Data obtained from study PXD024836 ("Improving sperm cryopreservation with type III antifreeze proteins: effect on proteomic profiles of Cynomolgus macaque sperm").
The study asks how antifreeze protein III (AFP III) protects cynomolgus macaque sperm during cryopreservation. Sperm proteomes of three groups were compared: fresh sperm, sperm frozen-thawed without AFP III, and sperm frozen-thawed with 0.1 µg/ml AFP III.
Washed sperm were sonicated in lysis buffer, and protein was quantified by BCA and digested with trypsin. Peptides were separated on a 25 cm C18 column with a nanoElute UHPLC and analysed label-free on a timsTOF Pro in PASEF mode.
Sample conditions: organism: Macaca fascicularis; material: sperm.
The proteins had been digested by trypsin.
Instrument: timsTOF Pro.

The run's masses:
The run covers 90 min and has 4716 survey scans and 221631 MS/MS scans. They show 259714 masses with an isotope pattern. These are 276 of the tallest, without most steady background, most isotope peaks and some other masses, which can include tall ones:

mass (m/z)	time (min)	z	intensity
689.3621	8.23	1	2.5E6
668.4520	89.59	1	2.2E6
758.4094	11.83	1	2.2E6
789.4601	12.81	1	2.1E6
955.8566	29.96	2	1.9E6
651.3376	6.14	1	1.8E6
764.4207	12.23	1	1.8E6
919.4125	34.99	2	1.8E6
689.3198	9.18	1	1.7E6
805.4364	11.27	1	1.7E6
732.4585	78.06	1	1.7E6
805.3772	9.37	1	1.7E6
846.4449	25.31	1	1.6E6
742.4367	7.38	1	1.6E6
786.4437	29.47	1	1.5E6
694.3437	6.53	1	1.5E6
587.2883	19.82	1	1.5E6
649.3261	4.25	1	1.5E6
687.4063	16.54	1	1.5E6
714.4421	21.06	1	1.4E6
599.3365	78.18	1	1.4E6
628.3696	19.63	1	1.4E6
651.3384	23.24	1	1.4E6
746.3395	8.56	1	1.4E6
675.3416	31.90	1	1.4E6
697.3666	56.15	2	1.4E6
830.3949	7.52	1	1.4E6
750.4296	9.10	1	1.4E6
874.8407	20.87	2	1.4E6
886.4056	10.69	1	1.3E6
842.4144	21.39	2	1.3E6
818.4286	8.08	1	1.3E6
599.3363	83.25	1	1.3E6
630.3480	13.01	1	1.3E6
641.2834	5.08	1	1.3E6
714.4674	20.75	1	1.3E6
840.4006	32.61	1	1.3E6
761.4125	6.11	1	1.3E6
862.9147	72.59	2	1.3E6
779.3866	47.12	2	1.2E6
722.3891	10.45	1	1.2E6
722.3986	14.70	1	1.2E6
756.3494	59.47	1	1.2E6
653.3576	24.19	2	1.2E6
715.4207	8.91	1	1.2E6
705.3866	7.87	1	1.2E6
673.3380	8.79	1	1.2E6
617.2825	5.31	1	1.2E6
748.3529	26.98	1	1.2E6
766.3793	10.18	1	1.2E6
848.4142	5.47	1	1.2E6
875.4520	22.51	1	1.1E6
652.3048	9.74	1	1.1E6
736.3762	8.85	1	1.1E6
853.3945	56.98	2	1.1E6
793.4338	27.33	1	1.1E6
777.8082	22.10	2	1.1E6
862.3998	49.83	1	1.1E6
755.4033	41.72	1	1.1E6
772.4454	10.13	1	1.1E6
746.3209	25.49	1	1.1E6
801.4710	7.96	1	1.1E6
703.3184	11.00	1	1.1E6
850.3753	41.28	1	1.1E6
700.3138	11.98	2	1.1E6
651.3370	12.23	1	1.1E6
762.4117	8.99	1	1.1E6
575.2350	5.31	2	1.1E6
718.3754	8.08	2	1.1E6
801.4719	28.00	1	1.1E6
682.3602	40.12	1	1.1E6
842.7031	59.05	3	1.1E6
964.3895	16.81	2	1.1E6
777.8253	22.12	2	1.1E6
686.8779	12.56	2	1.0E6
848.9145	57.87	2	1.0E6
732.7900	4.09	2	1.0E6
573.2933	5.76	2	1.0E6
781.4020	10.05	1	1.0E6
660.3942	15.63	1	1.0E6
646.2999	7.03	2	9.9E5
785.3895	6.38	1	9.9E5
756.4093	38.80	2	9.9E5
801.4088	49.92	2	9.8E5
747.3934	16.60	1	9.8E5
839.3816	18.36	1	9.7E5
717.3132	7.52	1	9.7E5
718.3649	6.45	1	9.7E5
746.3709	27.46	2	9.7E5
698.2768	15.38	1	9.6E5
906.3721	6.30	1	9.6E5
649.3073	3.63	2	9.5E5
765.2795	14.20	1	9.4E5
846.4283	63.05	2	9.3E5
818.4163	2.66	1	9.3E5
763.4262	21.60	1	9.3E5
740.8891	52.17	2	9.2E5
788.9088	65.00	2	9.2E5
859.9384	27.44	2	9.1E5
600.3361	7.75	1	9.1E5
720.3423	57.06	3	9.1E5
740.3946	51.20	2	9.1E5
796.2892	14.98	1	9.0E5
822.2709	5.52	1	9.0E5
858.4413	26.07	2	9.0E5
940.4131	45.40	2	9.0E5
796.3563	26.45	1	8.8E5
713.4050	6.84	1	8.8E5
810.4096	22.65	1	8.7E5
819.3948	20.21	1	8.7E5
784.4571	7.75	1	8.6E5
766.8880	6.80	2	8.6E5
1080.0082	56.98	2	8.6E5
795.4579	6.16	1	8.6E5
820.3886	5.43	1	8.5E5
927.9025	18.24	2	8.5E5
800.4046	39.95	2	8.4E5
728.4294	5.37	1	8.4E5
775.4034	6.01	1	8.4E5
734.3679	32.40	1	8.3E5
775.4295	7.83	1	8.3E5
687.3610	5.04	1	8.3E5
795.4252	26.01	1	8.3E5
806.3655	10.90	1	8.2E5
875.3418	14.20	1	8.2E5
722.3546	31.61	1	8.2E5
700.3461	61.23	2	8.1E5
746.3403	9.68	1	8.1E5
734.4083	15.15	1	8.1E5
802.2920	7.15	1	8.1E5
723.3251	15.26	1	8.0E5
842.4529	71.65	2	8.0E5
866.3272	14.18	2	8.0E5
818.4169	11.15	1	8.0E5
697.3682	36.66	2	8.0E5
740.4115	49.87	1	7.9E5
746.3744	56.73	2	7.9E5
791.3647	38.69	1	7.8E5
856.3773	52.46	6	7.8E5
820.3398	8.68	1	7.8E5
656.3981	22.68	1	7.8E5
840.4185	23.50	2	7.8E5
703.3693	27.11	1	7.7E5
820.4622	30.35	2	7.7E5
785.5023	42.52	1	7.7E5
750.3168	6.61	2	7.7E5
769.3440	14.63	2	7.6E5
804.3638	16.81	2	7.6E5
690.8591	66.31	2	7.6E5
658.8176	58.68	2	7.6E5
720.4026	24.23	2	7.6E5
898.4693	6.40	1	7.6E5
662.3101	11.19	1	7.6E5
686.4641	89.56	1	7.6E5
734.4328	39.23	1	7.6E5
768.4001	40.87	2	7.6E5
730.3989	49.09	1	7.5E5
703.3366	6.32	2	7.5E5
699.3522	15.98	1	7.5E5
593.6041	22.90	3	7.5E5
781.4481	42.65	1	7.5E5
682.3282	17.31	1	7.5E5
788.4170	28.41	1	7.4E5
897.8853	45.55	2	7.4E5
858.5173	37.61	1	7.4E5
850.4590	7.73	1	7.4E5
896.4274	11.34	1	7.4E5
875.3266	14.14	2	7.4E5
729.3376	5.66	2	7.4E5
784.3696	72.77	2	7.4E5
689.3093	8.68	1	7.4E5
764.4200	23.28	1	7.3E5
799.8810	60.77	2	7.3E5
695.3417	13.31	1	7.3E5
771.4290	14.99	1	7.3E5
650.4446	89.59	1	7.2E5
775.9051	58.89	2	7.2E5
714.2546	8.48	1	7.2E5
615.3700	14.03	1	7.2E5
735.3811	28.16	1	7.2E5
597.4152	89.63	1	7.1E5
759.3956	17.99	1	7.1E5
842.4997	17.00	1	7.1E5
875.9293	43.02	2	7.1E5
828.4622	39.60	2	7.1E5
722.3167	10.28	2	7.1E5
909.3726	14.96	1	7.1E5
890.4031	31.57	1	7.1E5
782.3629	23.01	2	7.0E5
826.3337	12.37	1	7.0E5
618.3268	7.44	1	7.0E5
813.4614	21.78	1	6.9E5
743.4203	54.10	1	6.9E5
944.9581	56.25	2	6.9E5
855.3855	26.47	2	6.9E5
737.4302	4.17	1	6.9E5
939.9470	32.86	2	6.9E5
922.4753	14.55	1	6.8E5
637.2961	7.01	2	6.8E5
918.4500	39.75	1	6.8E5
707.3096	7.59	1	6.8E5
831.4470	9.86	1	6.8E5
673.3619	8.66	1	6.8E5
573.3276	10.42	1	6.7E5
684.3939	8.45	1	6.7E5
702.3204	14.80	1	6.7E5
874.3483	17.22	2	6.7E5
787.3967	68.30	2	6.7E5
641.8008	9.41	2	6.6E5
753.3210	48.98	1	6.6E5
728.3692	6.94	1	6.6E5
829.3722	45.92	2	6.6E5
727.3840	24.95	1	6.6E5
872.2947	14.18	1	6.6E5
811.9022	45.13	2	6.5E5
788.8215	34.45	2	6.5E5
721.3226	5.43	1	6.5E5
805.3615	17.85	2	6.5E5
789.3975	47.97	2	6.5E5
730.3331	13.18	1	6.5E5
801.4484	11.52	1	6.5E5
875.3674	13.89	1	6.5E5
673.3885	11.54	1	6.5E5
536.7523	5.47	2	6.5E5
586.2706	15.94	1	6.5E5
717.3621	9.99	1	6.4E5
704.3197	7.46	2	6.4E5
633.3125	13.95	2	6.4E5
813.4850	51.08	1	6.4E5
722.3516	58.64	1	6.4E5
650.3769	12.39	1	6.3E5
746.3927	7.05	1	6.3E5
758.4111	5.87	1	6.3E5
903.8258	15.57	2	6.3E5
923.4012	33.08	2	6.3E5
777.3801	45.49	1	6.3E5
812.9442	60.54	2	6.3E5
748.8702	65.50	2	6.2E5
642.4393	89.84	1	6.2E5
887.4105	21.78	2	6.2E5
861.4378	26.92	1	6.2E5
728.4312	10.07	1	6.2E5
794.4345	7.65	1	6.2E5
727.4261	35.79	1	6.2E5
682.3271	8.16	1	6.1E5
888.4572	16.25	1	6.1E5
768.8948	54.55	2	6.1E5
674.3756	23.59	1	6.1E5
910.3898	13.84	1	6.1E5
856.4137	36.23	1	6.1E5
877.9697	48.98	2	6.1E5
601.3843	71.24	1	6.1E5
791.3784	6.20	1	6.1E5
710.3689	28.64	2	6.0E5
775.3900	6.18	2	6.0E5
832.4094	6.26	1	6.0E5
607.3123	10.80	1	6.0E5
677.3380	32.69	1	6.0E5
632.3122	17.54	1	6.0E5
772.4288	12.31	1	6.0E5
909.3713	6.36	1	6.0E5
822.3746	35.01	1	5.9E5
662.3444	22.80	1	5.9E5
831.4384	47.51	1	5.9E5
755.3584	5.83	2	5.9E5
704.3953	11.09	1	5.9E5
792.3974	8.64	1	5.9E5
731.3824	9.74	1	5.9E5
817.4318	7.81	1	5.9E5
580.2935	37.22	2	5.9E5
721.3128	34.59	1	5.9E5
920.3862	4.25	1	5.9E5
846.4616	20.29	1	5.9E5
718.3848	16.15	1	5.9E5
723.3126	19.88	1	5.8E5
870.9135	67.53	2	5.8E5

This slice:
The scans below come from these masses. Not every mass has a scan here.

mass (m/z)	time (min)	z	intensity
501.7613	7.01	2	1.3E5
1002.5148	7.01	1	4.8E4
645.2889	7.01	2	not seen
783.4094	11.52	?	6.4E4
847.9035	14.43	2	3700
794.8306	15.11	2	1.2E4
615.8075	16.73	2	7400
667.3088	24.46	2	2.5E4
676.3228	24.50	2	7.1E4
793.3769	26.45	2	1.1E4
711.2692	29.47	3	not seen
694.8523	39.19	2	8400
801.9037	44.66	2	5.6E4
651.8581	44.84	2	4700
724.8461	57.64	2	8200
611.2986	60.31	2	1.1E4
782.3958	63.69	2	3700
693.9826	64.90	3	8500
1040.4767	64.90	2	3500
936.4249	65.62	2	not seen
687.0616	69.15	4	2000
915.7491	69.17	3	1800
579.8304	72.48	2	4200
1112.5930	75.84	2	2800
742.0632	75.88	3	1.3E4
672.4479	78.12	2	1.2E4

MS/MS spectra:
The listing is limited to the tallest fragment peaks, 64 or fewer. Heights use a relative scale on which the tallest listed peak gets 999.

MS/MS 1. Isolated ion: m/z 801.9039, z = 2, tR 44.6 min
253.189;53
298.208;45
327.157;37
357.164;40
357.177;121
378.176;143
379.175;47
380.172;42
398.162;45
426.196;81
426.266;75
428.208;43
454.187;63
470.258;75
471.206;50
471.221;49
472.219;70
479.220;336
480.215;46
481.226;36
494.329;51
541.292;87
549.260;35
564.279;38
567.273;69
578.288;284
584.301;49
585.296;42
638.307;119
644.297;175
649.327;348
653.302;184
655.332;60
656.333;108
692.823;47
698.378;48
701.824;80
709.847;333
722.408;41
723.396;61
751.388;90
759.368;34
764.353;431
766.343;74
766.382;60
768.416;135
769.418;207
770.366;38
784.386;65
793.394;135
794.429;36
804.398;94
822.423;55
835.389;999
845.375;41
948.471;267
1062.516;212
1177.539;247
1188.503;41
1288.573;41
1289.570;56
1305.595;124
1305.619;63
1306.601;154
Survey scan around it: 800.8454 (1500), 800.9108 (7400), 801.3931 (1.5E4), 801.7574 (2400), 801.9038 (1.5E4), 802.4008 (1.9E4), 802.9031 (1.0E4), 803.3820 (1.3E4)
Explained peaks: 378.176 -> y(3), 479.220 -> y(4), 578.288 -> y(5), 649.327 -> y(6), 764.353 -> y(7), 835.389 -> y(8), 948.471 -> y(9), 1062.516 -> y(10), 1177.539 -> y(11), 1305.595 -> y(12), 653.302 -> y(12)^2+, 709.847 -> y(13)^2+, 766.382 -> y(14)^2+, 298.208 -> b(3), 426.266 -> b(4), 541.292 -> b(5), 655.332 -> b(6), 768.416 -> b(7), 1288.573 -> y(12)-NH3, 644.297 -> y(12)-H2O^2+, 638.307 -> b(6)-NH3, 751.388 -> b(7)-NH3, 822.423 -> b(8)-NH3, 793.394 -> precursor-NH3^2+, 470.258 -> internal-LLQD, 1289.570 -> y(12)-NH3 13C, 1306.601 -> y(12) 13C
Suggested sequence: ALLQDNIADAVTC(+57.02)AK
Est. probability: 0.99
Competing matches: none close

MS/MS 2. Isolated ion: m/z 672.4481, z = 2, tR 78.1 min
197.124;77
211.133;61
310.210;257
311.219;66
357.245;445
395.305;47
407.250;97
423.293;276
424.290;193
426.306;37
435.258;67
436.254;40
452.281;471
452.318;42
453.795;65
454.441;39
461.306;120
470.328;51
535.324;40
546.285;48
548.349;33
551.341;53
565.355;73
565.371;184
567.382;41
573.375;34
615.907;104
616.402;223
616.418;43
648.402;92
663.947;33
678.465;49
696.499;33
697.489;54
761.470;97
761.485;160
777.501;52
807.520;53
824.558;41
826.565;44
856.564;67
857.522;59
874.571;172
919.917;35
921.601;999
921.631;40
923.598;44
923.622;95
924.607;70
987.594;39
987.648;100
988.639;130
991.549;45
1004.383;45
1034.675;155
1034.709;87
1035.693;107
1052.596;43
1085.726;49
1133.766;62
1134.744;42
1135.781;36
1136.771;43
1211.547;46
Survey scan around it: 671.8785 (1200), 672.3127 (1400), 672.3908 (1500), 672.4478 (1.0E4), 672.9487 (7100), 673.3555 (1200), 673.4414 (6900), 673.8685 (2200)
Explained peaks: 357.245 -> y(3), 470.328 -> y(4), 696.499 -> y(6), 824.558 -> y(7), 921.601 -> y(8), 461.306 -> y(8)^2+, 1034.675 -> y(9), 1133.766 -> y(10), 567.382 -> y(10)^2+, 615.907 -> y(11)^2+, 310.210 -> b(3), 423.293 -> b(4), 648.402 -> b(6), 761.485 -> b(7), 874.571 -> b(8), 987.648 -> b(9), 452.318 -> y(4)-H2O, 807.520 -> y(7)-NH3, 856.564 -> b(8)-H2O, 663.947 -> precursor-NH3^2+, 452.281 -> internal-LPQL, 535.324 -> internal-PVLPQ, 565.371 -> internal-PQLII
Suggested sequence: LPVLPQLIIPIK
Est. probability: 0.50
Competing matches: LPVIPQLIIPIK (0.50)
Leucine and isoleucine cannot be told apart here.

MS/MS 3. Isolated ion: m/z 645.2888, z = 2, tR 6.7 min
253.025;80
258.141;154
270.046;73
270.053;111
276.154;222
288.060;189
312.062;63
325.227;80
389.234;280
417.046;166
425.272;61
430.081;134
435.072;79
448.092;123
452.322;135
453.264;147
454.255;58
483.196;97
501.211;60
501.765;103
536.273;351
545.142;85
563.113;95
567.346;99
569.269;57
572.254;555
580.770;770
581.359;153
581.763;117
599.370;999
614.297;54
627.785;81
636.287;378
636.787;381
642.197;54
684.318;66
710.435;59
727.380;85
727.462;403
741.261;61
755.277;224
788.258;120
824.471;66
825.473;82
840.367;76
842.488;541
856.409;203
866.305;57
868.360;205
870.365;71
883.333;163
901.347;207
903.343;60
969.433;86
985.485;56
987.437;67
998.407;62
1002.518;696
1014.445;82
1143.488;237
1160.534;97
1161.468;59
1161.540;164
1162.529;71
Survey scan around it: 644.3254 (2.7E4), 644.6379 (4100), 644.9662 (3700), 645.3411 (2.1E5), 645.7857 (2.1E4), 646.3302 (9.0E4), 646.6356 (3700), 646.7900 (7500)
Explained peaks: nothing assigned
Suggested sequence: no reliable match

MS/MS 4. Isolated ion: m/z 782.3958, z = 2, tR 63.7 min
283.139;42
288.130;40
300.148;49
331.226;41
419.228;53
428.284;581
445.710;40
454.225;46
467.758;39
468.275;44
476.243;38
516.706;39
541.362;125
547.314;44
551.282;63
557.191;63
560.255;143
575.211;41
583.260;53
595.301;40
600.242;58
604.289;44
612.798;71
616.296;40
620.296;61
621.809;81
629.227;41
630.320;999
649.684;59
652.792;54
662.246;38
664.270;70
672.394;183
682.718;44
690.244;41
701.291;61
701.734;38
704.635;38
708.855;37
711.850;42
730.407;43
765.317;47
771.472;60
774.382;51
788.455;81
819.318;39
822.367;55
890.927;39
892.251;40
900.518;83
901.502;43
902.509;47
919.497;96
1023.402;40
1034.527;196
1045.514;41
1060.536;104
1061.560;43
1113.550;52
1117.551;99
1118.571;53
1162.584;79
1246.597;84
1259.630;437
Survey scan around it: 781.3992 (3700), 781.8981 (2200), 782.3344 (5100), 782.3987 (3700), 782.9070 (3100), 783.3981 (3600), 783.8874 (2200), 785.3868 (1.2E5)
Explained peaks: 331.226 -> y(3), 428.284 -> y(4), 541.362 -> y(5), 672.394 -> y(6), 771.472 -> y(7), 900.518 -> y(8), 1060.536 -> y(9), 1117.551 -> y(10), 1246.597 -> y(11), 708.855 -> y(13)^2+, 664.270 -> b(6), 1023.402 -> b(9)
Suggested sequence: FGLEGC(+57.02)EVMIPALK
Est. probability: 0.99
Competing matches: none close

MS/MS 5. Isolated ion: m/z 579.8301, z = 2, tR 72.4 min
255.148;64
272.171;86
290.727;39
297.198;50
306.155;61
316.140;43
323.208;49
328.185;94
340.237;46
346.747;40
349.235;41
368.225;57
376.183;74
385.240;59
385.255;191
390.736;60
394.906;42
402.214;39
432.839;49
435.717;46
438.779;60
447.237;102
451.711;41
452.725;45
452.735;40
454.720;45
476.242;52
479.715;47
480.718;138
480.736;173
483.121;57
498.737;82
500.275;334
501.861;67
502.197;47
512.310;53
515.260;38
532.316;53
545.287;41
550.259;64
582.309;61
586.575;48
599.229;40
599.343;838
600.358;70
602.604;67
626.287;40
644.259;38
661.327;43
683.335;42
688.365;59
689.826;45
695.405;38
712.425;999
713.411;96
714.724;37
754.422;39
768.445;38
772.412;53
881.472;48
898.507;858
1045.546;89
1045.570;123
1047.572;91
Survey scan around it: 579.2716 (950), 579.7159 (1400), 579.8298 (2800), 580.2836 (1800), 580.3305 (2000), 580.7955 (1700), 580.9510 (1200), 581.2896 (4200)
Explained peaks: 272.171 -> y(2), 385.255 -> y(3), 500.275 -> y(4), 599.343 -> y(5), 712.425 -> y(6), 898.507 -> y(7), 1045.570 -> y(8), 447.237 -> b(3), 255.148 -> y(2)-NH3, 368.225 -> y(3)-NH3, 582.309 -> y(5)-NH3, 695.405 -> y(6)-NH3, 881.472 -> y(7)-NH3, 328.185 -> internal-LVD
Suggested sequence: IFWLVDIPR
Est. probability: 0.99
Competing matches: none close

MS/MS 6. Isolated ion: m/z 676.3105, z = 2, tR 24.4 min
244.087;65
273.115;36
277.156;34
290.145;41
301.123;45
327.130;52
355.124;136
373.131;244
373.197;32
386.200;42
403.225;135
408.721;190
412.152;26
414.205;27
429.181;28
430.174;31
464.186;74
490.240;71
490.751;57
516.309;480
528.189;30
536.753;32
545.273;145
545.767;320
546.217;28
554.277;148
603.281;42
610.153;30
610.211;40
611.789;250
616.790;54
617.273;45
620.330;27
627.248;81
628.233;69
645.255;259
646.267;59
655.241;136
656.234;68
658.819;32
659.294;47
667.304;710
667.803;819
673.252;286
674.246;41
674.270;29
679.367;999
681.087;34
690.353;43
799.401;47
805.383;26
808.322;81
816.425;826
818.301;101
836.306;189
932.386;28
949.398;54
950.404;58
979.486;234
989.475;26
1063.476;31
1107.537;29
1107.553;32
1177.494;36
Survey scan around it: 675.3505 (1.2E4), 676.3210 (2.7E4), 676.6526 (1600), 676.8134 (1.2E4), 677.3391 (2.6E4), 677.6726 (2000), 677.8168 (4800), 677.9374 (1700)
Explained peaks: 290.145 -> y(2), 403.225 -> y(3), 516.309 -> y(4), 679.367 -> y(5), 816.425 -> y(6), 408.721 -> y(6)^2+, 979.486 -> y(7), 490.240 -> y(7)^2+, 1107.553 -> y(8), 554.277 -> y(8)^2+, 611.789 -> y(9)^2+, 373.131 -> b(3), 673.252 -> b(5), 836.306 -> b(6), 949.398 -> b(7), 1177.494 -> b(9), 273.115 -> y(2)-NH3, 386.200 -> y(3)-NH3, 799.401 -> y(6)-NH3, 545.273 -> y(8)-H2O^2+, 545.767 -> y(8)-NH3^2+, 603.281 -> y(9)-NH3^2+, 355.124 -> b(3)-H2O, 655.241 -> b(5)-H2O, 656.234 -> b(5)-NH3, 818.301 -> b(6)-H2O, 932.386 -> b(7)-NH3, 645.255 -> a(5), 808.322 -> a(6), 667.304 -> precursor-H2O^2+, 667.803 -> precursor-NH3^2+, 429.181 -> internal-QYH, 464.186 -> internal-YHY, 950.404 -> b(7) 13C
Suggested sequence: EDQYHYLLDR
Est. probability: 0.99
Competing matches: none close

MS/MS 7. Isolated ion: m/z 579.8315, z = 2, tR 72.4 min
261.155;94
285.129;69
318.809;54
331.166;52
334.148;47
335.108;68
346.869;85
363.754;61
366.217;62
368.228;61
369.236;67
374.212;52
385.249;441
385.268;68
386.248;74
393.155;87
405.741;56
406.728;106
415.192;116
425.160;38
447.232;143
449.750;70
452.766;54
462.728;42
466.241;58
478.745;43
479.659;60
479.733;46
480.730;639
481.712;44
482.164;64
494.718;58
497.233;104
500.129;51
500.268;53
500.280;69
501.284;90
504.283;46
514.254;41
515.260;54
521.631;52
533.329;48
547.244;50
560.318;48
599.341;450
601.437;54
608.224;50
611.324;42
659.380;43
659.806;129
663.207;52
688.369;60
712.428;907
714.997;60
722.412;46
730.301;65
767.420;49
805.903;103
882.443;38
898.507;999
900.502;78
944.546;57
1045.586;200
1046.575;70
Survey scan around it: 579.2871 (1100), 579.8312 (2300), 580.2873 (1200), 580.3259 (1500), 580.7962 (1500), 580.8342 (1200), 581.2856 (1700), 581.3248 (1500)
Same precursor as scan 5 and at about the same time. Recurring here: scan 5's b(3), y(3), y(4), y(5), y(6), y(7) and y(8).
Explained peaks: 385.249 -> y(3), 500.280 -> y(4), 599.341 -> y(5), 712.428 -> y(6), 898.507 -> y(7), 449.750 -> y(7)^2+, 1045.586 -> y(8), 261.155 -> b(2), 447.232 -> b(3), 560.318 -> b(4), 659.380 -> b(5), 368.228 -> y(3)-NH3, 334.148 -> internal-FW
Suggested sequence: IFWLVDIPR
Est. probability: 0.99
Competing matches: none close

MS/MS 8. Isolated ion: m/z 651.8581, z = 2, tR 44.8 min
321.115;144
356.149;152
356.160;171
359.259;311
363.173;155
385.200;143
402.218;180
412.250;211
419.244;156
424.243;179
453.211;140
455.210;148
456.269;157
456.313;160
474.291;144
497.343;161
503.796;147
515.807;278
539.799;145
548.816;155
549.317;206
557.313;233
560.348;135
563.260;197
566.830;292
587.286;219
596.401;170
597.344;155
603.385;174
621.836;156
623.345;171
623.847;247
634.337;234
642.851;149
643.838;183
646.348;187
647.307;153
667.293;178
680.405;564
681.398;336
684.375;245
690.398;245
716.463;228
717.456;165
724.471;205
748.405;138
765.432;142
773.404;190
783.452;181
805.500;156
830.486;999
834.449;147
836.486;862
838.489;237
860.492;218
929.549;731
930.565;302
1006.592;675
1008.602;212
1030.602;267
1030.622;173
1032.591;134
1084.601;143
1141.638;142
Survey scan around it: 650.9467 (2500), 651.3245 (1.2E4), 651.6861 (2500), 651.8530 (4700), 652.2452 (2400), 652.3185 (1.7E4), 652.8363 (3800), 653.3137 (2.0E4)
Explained peaks: 359.259 -> y(3), 474.291 -> y(4), 830.486 -> y(7), 929.549 -> y(8), 1030.622 -> y(9), 515.807 -> y(9)^2+, 623.345 -> y(11)^2+, 456.269 -> y(4)-H2O, 557.313 -> y(10)-H2O^2+, 356.160 -> b(4)-H2O, 455.210 -> b(5)-H2O, 642.851 -> precursor-H2O^2+, 623.847 -> y(11)^2+ 13C
Suggested sequence: GNTTVDIKDLVK
Est. probability: 0.99
Competing matches: none close

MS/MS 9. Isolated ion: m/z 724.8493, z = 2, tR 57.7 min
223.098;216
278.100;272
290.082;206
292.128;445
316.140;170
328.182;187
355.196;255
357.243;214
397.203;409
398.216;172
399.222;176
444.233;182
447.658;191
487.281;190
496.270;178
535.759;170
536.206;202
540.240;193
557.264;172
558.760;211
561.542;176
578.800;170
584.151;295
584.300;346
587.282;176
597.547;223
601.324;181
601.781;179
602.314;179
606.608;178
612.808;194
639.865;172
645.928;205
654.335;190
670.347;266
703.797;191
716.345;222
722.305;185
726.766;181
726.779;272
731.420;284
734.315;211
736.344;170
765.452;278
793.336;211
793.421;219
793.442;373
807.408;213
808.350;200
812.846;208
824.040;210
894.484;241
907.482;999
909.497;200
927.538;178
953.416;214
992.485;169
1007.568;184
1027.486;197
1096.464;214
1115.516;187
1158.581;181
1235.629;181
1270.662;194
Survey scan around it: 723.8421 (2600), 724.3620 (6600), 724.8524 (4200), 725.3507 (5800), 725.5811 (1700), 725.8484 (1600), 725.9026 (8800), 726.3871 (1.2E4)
Explained peaks: 292.128 -> y(2), 953.416 -> y(8), 397.203 -> b(4), 496.270 -> b(5), 793.442 -> b(8), 907.482 -> b(9), 1270.662 -> b(12), 716.345 -> precursor-NH3^2+
Suggested sequence: LPADVSPINYSLC(+57.02)
Est. probability: 0.99
Competing matches: none close

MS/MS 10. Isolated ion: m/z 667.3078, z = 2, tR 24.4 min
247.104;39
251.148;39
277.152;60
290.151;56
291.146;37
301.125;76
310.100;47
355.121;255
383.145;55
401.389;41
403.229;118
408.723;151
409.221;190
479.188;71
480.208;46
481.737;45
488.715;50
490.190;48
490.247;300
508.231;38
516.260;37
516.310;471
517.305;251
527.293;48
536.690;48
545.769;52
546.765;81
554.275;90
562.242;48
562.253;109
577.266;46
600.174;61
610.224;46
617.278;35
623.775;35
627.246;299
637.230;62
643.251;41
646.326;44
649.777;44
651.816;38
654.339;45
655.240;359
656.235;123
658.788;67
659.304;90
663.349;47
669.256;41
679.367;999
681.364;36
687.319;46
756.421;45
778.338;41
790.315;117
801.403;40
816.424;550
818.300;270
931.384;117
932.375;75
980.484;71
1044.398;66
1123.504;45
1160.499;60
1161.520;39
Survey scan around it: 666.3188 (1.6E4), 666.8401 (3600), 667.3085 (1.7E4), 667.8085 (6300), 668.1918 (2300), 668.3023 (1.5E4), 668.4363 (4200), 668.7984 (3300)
Relative to scan 6, the neutral mass is about 18.01 Da lighter. The peaks in common include that scan's y(3), y(4), y(5), y(6), y(6)^2+, y(7)^2+ and y(8)^2+. Shifted by that mass: scan 6's b(3) to 355.121, b(5) to 655.240, b(6) to 818.300, b(7) to 931.384.
Explained peaks: 403.229 -> y(3), 516.310 -> y(4), 679.367 -> y(5), 816.424 -> y(6), 408.723 -> y(6)^2+, 490.247 -> y(7)^2+, 554.275 -> y(8)^2+, 355.121 -> b(3), 655.240 -> b(5), 818.300 -> b(6), 931.384 -> b(7), 481.737 -> y(7)-NH3^2+, 545.769 -> y(8)-NH3^2+, 637.230 -> b(5)-H2O, 627.246 -> a(5), 658.788 -> precursor-NH3^2+, 277.152 -> internal-YL, 301.125 -> internal-YH, 527.293 -> internal-HYLL, 577.266 -> internal-YHYL
Suggested sequence: (-18.01)-EDQYHYLLDR
Est. probability: 0.70
Competing matches: none close

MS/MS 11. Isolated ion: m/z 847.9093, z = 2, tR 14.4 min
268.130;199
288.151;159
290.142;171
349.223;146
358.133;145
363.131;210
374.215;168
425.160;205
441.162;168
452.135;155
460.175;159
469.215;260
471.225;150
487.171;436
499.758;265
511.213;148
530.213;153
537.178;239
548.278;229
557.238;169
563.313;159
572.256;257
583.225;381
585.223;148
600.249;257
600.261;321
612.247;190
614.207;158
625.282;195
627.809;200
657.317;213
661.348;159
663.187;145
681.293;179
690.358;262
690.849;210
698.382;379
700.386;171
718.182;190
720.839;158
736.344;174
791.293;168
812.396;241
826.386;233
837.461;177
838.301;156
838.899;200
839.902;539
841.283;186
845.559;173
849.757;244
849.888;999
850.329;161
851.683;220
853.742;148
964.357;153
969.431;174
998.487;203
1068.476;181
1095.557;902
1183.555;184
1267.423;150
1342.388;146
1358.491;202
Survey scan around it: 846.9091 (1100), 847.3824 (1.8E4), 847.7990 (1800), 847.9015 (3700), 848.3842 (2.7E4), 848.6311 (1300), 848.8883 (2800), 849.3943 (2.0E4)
Explained peaks: 698.382 -> y(6), 499.758 -> y(8)^2+, 1095.557 -> y(9), 548.278 -> y(9)^2+, 690.358 -> y(12)^2+, 812.396 -> y(14)^2+, 487.171 -> b(5), 600.261 -> b(6), 1068.476 -> b(10), 583.225 -> b(6)-NH3, 838.899 -> precursor-H2O^2+, 469.215 -> internal-PYHA
Suggested sequence: AEDGNIPYHAPQQVR
Est. probability: 0.99
Competing matches: none close

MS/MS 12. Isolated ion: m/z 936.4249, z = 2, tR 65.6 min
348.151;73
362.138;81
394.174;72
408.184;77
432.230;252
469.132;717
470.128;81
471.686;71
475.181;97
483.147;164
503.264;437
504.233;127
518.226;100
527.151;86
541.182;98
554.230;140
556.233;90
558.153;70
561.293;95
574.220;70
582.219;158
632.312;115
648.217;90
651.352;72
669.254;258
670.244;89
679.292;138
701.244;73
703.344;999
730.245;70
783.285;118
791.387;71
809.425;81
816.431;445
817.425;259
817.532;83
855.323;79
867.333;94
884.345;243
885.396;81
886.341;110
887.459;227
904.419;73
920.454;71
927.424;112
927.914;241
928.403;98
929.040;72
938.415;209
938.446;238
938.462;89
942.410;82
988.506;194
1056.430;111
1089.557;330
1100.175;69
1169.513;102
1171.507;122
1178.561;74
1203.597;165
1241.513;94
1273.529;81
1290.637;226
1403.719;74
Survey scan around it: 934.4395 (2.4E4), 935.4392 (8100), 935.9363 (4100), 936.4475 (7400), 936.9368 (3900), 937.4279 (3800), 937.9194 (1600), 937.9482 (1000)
Explained peaks: 503.264 -> y(4), 703.344 -> y(6), 816.431 -> y(7), 556.233 -> b(4), 927.424 -> b(7)
Suggested sequence: HRDM(+15.99)NEKELEAQEAR
Est. probability: 0.90
Competing matches: none close

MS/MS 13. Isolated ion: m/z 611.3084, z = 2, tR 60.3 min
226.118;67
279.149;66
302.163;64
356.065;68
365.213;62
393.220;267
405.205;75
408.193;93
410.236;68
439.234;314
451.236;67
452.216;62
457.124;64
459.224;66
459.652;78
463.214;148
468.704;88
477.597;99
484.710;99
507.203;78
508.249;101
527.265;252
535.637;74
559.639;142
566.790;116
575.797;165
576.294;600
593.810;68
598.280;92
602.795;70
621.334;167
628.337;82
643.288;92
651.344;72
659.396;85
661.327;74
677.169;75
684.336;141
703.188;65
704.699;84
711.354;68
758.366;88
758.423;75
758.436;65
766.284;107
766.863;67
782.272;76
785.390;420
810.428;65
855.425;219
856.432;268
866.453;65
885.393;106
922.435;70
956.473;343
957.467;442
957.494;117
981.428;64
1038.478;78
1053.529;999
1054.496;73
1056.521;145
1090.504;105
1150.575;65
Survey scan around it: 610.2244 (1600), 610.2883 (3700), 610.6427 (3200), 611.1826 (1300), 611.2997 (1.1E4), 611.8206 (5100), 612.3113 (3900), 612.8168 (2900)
Explained peaks: 393.220 -> y(3), 508.249 -> y(4), 621.334 -> y(5), 855.425 -> y(7), 956.473 -> y(8), 1053.529 -> y(9), 527.265 -> y(9)^2+, 1150.575 -> y(10), 575.797 -> y(10)^2+, 302.163 -> y(5)-H2O^2+, 566.790 -> y(10)-H2O^2+, 602.795 -> precursor-NH3^2+, 463.214 -> internal-AYID
Suggested sequence: APPTAYIDFAR
Est. probability: 0.99
Competing matches: none close

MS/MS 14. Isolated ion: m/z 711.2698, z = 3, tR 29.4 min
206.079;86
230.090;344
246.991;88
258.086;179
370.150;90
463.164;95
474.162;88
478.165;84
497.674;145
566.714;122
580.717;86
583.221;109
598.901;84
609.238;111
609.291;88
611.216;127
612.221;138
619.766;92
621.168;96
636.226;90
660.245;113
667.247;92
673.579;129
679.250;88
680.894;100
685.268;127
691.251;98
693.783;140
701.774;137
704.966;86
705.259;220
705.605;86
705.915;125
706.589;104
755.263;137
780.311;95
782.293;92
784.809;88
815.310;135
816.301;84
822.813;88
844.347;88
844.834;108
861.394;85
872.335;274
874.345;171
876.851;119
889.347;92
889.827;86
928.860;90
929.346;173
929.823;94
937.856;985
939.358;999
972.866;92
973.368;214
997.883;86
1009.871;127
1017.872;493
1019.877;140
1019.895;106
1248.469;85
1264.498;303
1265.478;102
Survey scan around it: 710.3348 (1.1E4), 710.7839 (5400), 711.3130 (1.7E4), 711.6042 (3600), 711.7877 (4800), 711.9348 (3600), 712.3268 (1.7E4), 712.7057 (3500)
Explained peaks: 815.310 -> y(6), 872.335 -> y(7), 973.368 -> y(8), 1264.498 -> y(11), 889.347 -> y(15)^2+, 937.856 -> y(16)^2+, 1017.872 -> y(17)^2+, 258.086 -> b(2), 478.165 -> b(8)^2+, 667.247 -> y(5)-NH3, 580.717 -> y(10)-NH3^2+, 822.813 -> y(14)-H2O^2+, 928.860 -> y(16)-H2O^2+, 929.346 -> y(16)-NH3^2+, 497.674 -> b(9)-H2O^2+, 230.090 -> a(2), 705.259 -> precursor-H2O^3+, 705.605 -> precursor-NH3^3+, 474.162 -> internal-C(+57.02)PDT, 611.216 -> internal-PDTC(+57.02)H
Suggested sequence: PC(+57.02)PDTC(+57.02)HSGFTGMFC(+57.02)SDR
Est. probability: 0.90
Competing matches: none close

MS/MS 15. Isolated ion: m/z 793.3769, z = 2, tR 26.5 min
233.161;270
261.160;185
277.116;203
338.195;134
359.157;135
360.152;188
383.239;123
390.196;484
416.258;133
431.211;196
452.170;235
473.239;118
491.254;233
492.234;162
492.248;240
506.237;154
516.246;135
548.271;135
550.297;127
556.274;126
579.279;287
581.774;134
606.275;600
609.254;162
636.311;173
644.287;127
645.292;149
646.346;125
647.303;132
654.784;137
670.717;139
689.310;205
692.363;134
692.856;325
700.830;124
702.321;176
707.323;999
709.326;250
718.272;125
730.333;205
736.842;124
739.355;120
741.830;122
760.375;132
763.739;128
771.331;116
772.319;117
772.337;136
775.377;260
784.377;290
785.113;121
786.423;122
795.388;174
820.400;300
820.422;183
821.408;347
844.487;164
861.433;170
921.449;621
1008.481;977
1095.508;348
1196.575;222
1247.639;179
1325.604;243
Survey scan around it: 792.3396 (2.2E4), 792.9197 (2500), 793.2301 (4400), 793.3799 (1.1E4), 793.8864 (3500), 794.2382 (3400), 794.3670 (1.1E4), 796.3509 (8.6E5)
Explained peaks: 606.275 -> y(5), 707.323 -> y(6), 820.422 -> y(7), 921.449 -> y(8), 1008.481 -> y(9), 548.271 -> y(10)^2+, 1325.604 -> y(12), 736.842 -> y(13)^2+, 261.160 -> b(2), 390.196 -> b(3), 491.254 -> b(4), 1095.508 -> b(10), 1196.575 -> b(11), 689.310 -> y(6)-H2O, 654.784 -> y(12)-NH3^2+, 473.239 -> b(4)-H2O, 647.303 -> b(6)-H2O, 861.433 -> b(8)-H2O, 233.161 -> a(2), 784.377 -> precursor-H2O^2+, 277.116 -> internal-FE, 431.211 -> internal-TLTD
Suggested sequence: LFETSSTLTDTQSR
Est. probability: 0.99
Competing matches: none close

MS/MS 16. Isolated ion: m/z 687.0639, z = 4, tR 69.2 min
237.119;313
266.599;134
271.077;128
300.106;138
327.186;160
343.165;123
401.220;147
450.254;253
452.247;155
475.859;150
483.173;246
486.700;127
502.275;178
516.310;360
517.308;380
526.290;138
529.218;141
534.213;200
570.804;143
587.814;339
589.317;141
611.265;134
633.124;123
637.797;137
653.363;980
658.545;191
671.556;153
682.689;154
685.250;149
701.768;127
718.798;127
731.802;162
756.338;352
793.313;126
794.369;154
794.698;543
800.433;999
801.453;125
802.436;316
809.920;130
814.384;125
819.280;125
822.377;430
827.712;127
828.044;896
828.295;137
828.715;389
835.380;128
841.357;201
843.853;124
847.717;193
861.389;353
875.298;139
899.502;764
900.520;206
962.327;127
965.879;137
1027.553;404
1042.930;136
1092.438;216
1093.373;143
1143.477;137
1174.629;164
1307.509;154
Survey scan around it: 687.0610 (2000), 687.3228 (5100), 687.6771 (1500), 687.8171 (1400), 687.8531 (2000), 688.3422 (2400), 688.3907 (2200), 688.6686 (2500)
Explained peaks: 516.310 -> y(4), 653.363 -> y(5), 327.186 -> y(5)^2+, 800.433 -> y(6), 899.502 -> y(7), 450.254 -> y(7)^2+, 1027.553 -> y(8), 1174.629 -> y(9), 587.814 -> y(9)^2+, 756.338 -> y(18)^3+, 827.712 -> y(20)^3+, 861.389 -> y(21)^3+, 237.119 -> a(2)
Suggested sequence: YTTLSC(+57.02)RPC(+57.02)DEGMFQVFHDLLR
Est. probability: 0.90
Competing matches: none close

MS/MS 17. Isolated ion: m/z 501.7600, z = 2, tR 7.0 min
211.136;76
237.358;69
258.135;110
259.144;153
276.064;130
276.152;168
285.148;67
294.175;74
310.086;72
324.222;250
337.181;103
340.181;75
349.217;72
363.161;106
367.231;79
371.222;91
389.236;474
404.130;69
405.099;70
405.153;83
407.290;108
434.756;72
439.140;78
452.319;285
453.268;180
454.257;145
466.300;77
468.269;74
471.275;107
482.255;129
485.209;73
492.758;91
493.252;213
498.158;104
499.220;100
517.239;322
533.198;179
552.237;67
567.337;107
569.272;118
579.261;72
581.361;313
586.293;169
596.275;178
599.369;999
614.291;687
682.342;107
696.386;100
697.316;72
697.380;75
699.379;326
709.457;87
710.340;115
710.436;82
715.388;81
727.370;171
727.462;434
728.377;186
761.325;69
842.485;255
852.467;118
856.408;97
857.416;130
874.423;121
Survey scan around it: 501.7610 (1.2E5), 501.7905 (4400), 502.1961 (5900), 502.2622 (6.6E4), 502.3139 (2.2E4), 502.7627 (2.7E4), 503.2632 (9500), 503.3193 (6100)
Explained peaks: 276.152 -> y(2), 389.236 -> y(3), 599.369 -> y(5), 727.462 -> y(6), 842.485 -> y(7), 276.064 -> b(2), 614.291 -> b(5), 727.370 -> b(6), 856.408 -> b(7), 371.222 -> y(3)-H2O, 581.361 -> y(5)-H2O, 709.457 -> y(6)-H2O, 710.436 -> y(6)-NH3, 596.275 -> b(5)-H2O, 710.340 -> b(6)-NH3, 586.293 -> a(5), 699.379 -> a(6), 492.758 -> precursor-H2O^2+, 493.252 -> precursor-NH3^2+, 324.222 -> internal-PLL, 452.319 -> internal-KPLL, 453.268 -> internal-PLLE, 454.257 -> internal-DKPL
Suggested sequence: C(+57.02)DKPLLEK
Est. probability: 0.99
Competing matches: none close

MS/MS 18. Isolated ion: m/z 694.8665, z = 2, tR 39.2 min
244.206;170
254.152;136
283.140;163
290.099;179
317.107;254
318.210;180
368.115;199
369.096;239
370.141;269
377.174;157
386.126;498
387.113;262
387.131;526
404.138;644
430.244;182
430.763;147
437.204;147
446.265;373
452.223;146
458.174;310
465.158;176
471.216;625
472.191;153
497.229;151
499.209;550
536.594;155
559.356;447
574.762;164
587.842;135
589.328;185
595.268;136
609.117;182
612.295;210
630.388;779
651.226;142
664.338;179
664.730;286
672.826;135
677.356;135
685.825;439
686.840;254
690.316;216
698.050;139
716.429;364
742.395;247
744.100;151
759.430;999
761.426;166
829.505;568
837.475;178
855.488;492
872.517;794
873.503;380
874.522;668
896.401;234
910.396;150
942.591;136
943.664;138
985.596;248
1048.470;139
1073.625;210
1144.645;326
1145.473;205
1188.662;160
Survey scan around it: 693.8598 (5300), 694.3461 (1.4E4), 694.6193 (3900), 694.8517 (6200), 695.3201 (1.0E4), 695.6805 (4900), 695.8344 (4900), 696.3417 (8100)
Explained peaks: 318.210 -> y(2), 446.265 -> y(3), 559.356 -> y(4), 630.388 -> y(5), 759.430 -> y(6), 872.517 -> y(7), 985.596 -> y(8), 317.107 -> b(3), 404.138 -> b(4), 855.488 -> y(7)-NH3, 386.126 -> b(4)-H2O, 387.113 -> b(4)-NH3, 499.209 -> b(5)-H2O, 612.295 -> b(6)-H2O
Suggested sequence: NSDSILEAIQK(+43.01)K
Est. probability: 0.85
Competing matches: none close

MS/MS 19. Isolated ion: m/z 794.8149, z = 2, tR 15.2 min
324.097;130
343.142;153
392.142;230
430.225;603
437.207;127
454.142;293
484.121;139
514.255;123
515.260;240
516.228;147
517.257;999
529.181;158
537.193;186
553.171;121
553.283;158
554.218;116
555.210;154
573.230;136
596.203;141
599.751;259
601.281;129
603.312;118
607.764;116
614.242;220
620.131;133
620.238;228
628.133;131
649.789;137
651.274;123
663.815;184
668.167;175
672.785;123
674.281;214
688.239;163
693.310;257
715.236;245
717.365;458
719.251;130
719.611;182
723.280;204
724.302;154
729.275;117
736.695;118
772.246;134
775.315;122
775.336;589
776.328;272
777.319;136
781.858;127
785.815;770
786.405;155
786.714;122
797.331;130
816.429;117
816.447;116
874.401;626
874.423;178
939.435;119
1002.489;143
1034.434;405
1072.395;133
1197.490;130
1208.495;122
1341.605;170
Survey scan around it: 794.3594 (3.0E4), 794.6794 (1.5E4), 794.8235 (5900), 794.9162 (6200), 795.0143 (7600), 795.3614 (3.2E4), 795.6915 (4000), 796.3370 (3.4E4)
Explained peaks: 514.255 -> y(4), 674.281 -> y(5), 775.336 -> y(6), 874.401 -> y(7), 1034.434 -> y(8), 1197.490 -> y(9), 672.785 -> y(10)^2+, 392.142 -> b(3), 555.210 -> b(4), 715.236 -> b(5), 537.193 -> b(4)-H2O, 785.815 -> precursor-H2O^2+
Suggested sequence: EDFYC(+57.02)VTC(+57.02)HETK
Est. probability: 0.99
Competing matches: none close

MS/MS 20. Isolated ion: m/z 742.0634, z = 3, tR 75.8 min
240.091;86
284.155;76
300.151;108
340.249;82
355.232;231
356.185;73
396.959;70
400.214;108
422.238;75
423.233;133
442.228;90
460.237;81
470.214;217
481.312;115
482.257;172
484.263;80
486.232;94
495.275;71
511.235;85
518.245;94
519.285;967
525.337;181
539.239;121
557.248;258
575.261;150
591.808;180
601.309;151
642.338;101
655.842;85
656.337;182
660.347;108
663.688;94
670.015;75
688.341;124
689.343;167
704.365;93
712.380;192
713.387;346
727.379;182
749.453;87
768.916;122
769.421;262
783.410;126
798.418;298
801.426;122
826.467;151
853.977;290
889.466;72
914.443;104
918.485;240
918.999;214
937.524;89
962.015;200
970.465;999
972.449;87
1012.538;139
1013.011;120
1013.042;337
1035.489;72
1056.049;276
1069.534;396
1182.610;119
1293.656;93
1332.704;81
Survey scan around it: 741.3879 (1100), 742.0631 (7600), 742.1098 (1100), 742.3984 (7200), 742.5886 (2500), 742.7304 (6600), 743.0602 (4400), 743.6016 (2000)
Explained peaks: 422.238 -> y(3), 519.285 -> y(4), 656.337 -> y(5), 727.379 -> y(6), 798.418 -> y(7), 970.465 -> y(9), 1069.534 -> y(10), 1182.610 -> y(11), 591.808 -> y(11)^2+, 655.842 -> y(12)^2+, 712.380 -> y(13)^2+, 768.916 -> y(14)^2+, 853.977 -> y(16)^2+, 918.485 -> y(17)^2+, 962.015 -> y(18)^2+, 1012.538 -> y(19)^2+, 1056.049 -> y(20)^2+, 704.365 -> y(20)^3+, 518.245 -> b(5), 575.261 -> b(6), 688.341 -> b(7), 801.426 -> b(8), 1293.656 -> y(12)-NH3, 284.155 -> b(3)-H2O, 557.248 -> b(6)-H2O, 783.410 -> b(8)-H2O, 660.347 -> a(7), 300.151 -> internal-EGL, 355.232 -> internal-ILQ
Suggested sequence: LSTSEGLILQLVGDAAHPQFK
Est. probability: 0.99
Competing matches: none close

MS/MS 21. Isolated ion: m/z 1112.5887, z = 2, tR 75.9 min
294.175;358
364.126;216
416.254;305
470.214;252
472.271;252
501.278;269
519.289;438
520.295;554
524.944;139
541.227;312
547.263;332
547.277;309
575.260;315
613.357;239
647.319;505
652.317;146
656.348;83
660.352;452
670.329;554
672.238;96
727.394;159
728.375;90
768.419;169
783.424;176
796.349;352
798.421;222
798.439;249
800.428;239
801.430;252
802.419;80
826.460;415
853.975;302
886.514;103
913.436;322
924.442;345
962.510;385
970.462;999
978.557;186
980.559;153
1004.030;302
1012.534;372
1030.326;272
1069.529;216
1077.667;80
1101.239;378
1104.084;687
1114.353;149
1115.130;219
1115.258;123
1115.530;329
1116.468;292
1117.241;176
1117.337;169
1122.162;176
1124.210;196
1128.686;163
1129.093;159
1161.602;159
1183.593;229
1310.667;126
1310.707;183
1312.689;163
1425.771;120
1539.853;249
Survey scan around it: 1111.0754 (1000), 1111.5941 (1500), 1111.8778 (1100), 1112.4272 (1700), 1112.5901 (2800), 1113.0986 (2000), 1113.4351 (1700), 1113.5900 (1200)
The same neutral mass as scan 20, at another charge and at about the same time. Shared peaks include scan 20's y(4), y(5), y(6), y(7), y(9), y(10), y(16)^2+ and y(19)^2+.
Explained peaks: 294.175 -> y(2), 519.289 -> y(4), 656.348 -> y(5), 727.394 -> y(6), 798.421 -> y(7), 913.436 -> y(8), 970.462 -> y(9), 1069.529 -> y(10), 1310.667 -> y(12), 853.975 -> y(16)^2+, 1012.534 -> y(19)^2+, 575.260 -> b(6), 801.430 -> b(8), 501.278 -> y(4)-H2O, 647.319 -> y(12)-NH3^2+, 1004.030 -> y(19)-NH3^2+, 670.329 -> b(7)-H2O, 783.424 -> b(8)-H2O, 1104.084 -> precursor-NH3^2+
Suggested sequence: LSTSEGLILQLVGDAAHPQFK
Est. probability: 0.99
Competing matches: none close

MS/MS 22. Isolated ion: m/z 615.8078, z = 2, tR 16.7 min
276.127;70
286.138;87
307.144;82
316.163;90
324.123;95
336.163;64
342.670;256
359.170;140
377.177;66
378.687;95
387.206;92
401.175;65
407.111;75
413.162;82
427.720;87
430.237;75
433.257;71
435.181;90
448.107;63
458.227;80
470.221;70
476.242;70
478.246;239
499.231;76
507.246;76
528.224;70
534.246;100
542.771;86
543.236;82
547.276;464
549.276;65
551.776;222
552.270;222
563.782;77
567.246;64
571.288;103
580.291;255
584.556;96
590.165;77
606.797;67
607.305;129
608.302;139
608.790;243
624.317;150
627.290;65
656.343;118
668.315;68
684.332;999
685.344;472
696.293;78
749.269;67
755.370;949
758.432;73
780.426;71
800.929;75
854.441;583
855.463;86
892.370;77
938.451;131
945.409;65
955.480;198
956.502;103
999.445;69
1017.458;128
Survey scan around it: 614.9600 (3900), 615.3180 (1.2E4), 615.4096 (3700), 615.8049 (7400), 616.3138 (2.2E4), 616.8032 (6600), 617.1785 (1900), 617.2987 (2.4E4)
Explained peaks: 547.276 -> y(5), 684.332 -> y(6), 755.370 -> y(7), 854.441 -> y(8), 427.720 -> y(8)^2+, 955.480 -> y(9), 478.246 -> y(9)^2+, 551.776 -> y(10)^2+, 580.291 -> y(11)^2+, 276.127 -> b(3), 377.177 -> b(4), 476.242 -> b(5), 342.670 -> b(7)^2+, 938.451 -> y(9)-NH3, 542.771 -> y(10)-H2O^2+, 571.288 -> y(11)-H2O^2+, 359.170 -> b(4)-H2O, 458.227 -> b(5)-H2O, 606.797 -> precursor-H2O^2+, 324.123 -> internal-AHD
Suggested sequence: AGFTVAHDVSAR
Est. probability: 0.99
Competing matches: none close

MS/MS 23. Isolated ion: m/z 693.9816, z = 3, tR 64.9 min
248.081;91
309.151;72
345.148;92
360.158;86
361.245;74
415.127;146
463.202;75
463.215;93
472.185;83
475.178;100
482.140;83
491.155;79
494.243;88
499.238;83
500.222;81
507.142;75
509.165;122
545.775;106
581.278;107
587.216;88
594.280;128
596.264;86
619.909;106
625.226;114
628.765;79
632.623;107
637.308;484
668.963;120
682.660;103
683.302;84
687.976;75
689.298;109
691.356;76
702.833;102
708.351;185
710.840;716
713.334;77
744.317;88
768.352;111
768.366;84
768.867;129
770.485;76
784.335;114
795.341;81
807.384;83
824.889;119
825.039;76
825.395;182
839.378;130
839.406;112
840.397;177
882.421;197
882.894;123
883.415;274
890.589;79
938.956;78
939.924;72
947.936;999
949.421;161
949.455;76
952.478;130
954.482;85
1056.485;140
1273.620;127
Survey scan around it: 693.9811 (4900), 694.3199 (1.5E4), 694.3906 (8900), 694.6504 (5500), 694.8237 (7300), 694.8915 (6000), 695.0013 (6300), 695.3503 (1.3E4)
Explained peaks: 361.245 -> y(3), 708.351 -> y(6), 839.406 -> y(7), 952.478 -> y(8), 1273.620 -> y(11), 637.308 -> y(11)^2+, 710.840 -> y(12)^2+, 768.366 -> y(13)^2+, 824.889 -> y(14)^2+, 882.421 -> y(15)^2+, 947.936 -> y(16)^2+, 415.127 -> b(4)-NH3, 687.976 -> precursor-H2O^3+, 360.158 -> internal-MDL, 463.202 -> internal-LMSM, 768.867 -> y(13)^2+ 13C, 825.395 -> y(14)^2+ 13C
Suggested sequence: GQMDLDFPSHLMSMETLK
Est. probability: 0.99
Competing matches: none close

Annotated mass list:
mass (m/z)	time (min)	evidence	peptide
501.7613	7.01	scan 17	C(+57.02)DKPLLEK
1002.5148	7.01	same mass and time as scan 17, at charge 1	C(+57.02)DKPLLEK
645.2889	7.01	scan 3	unknown
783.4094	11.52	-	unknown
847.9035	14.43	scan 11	AEDGNIPYHAPQQVR
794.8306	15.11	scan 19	EDFYC(+57.02)VTC(+57.02)HETK
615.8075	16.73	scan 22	AGFTVAHDVSAR
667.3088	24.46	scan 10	(-18.01)-EDQYHYLLDR (uncertain)
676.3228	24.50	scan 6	EDQYHYLLDR
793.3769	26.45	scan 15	LFETSSTLTDTQSR
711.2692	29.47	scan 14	PC(+57.02)PDTC(+57.02)HSGFTGMFC(+57.02)SDR
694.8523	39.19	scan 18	NSDSILEAIQK(+43.01)K
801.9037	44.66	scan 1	ALLQDNIADAVTC(+57.02)AK
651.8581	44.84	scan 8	GNTTVDIKDLVK
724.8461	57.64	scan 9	LPADVSPINYSLC(+57.02)
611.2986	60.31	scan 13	APPTAYIDFAR
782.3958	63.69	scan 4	FGLEGC(+57.02)EVMIPALK
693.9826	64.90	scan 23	GQMDLDFPSHLMSMETLK
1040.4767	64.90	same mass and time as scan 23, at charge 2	GQMDLDFPSHLMSMETLK
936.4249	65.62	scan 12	HRDM(+15.99)NEKELEAQEAR
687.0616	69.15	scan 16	YTTLSC(+57.02)RPC(+57.02)DEGMFQVFHDLLR
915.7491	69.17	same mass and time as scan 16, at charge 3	YTTLSC(+57.02)RPC(+57.02)DEGMFQVFHDLLR
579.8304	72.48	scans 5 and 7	IFWLVDIPR
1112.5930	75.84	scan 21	LSTSEGLILQLVGDAAHPQFK
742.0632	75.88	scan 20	LSTSEGLILQLVGDAAHPQFK
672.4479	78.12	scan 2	LPVLPQLIIPIK (I or L uncertain)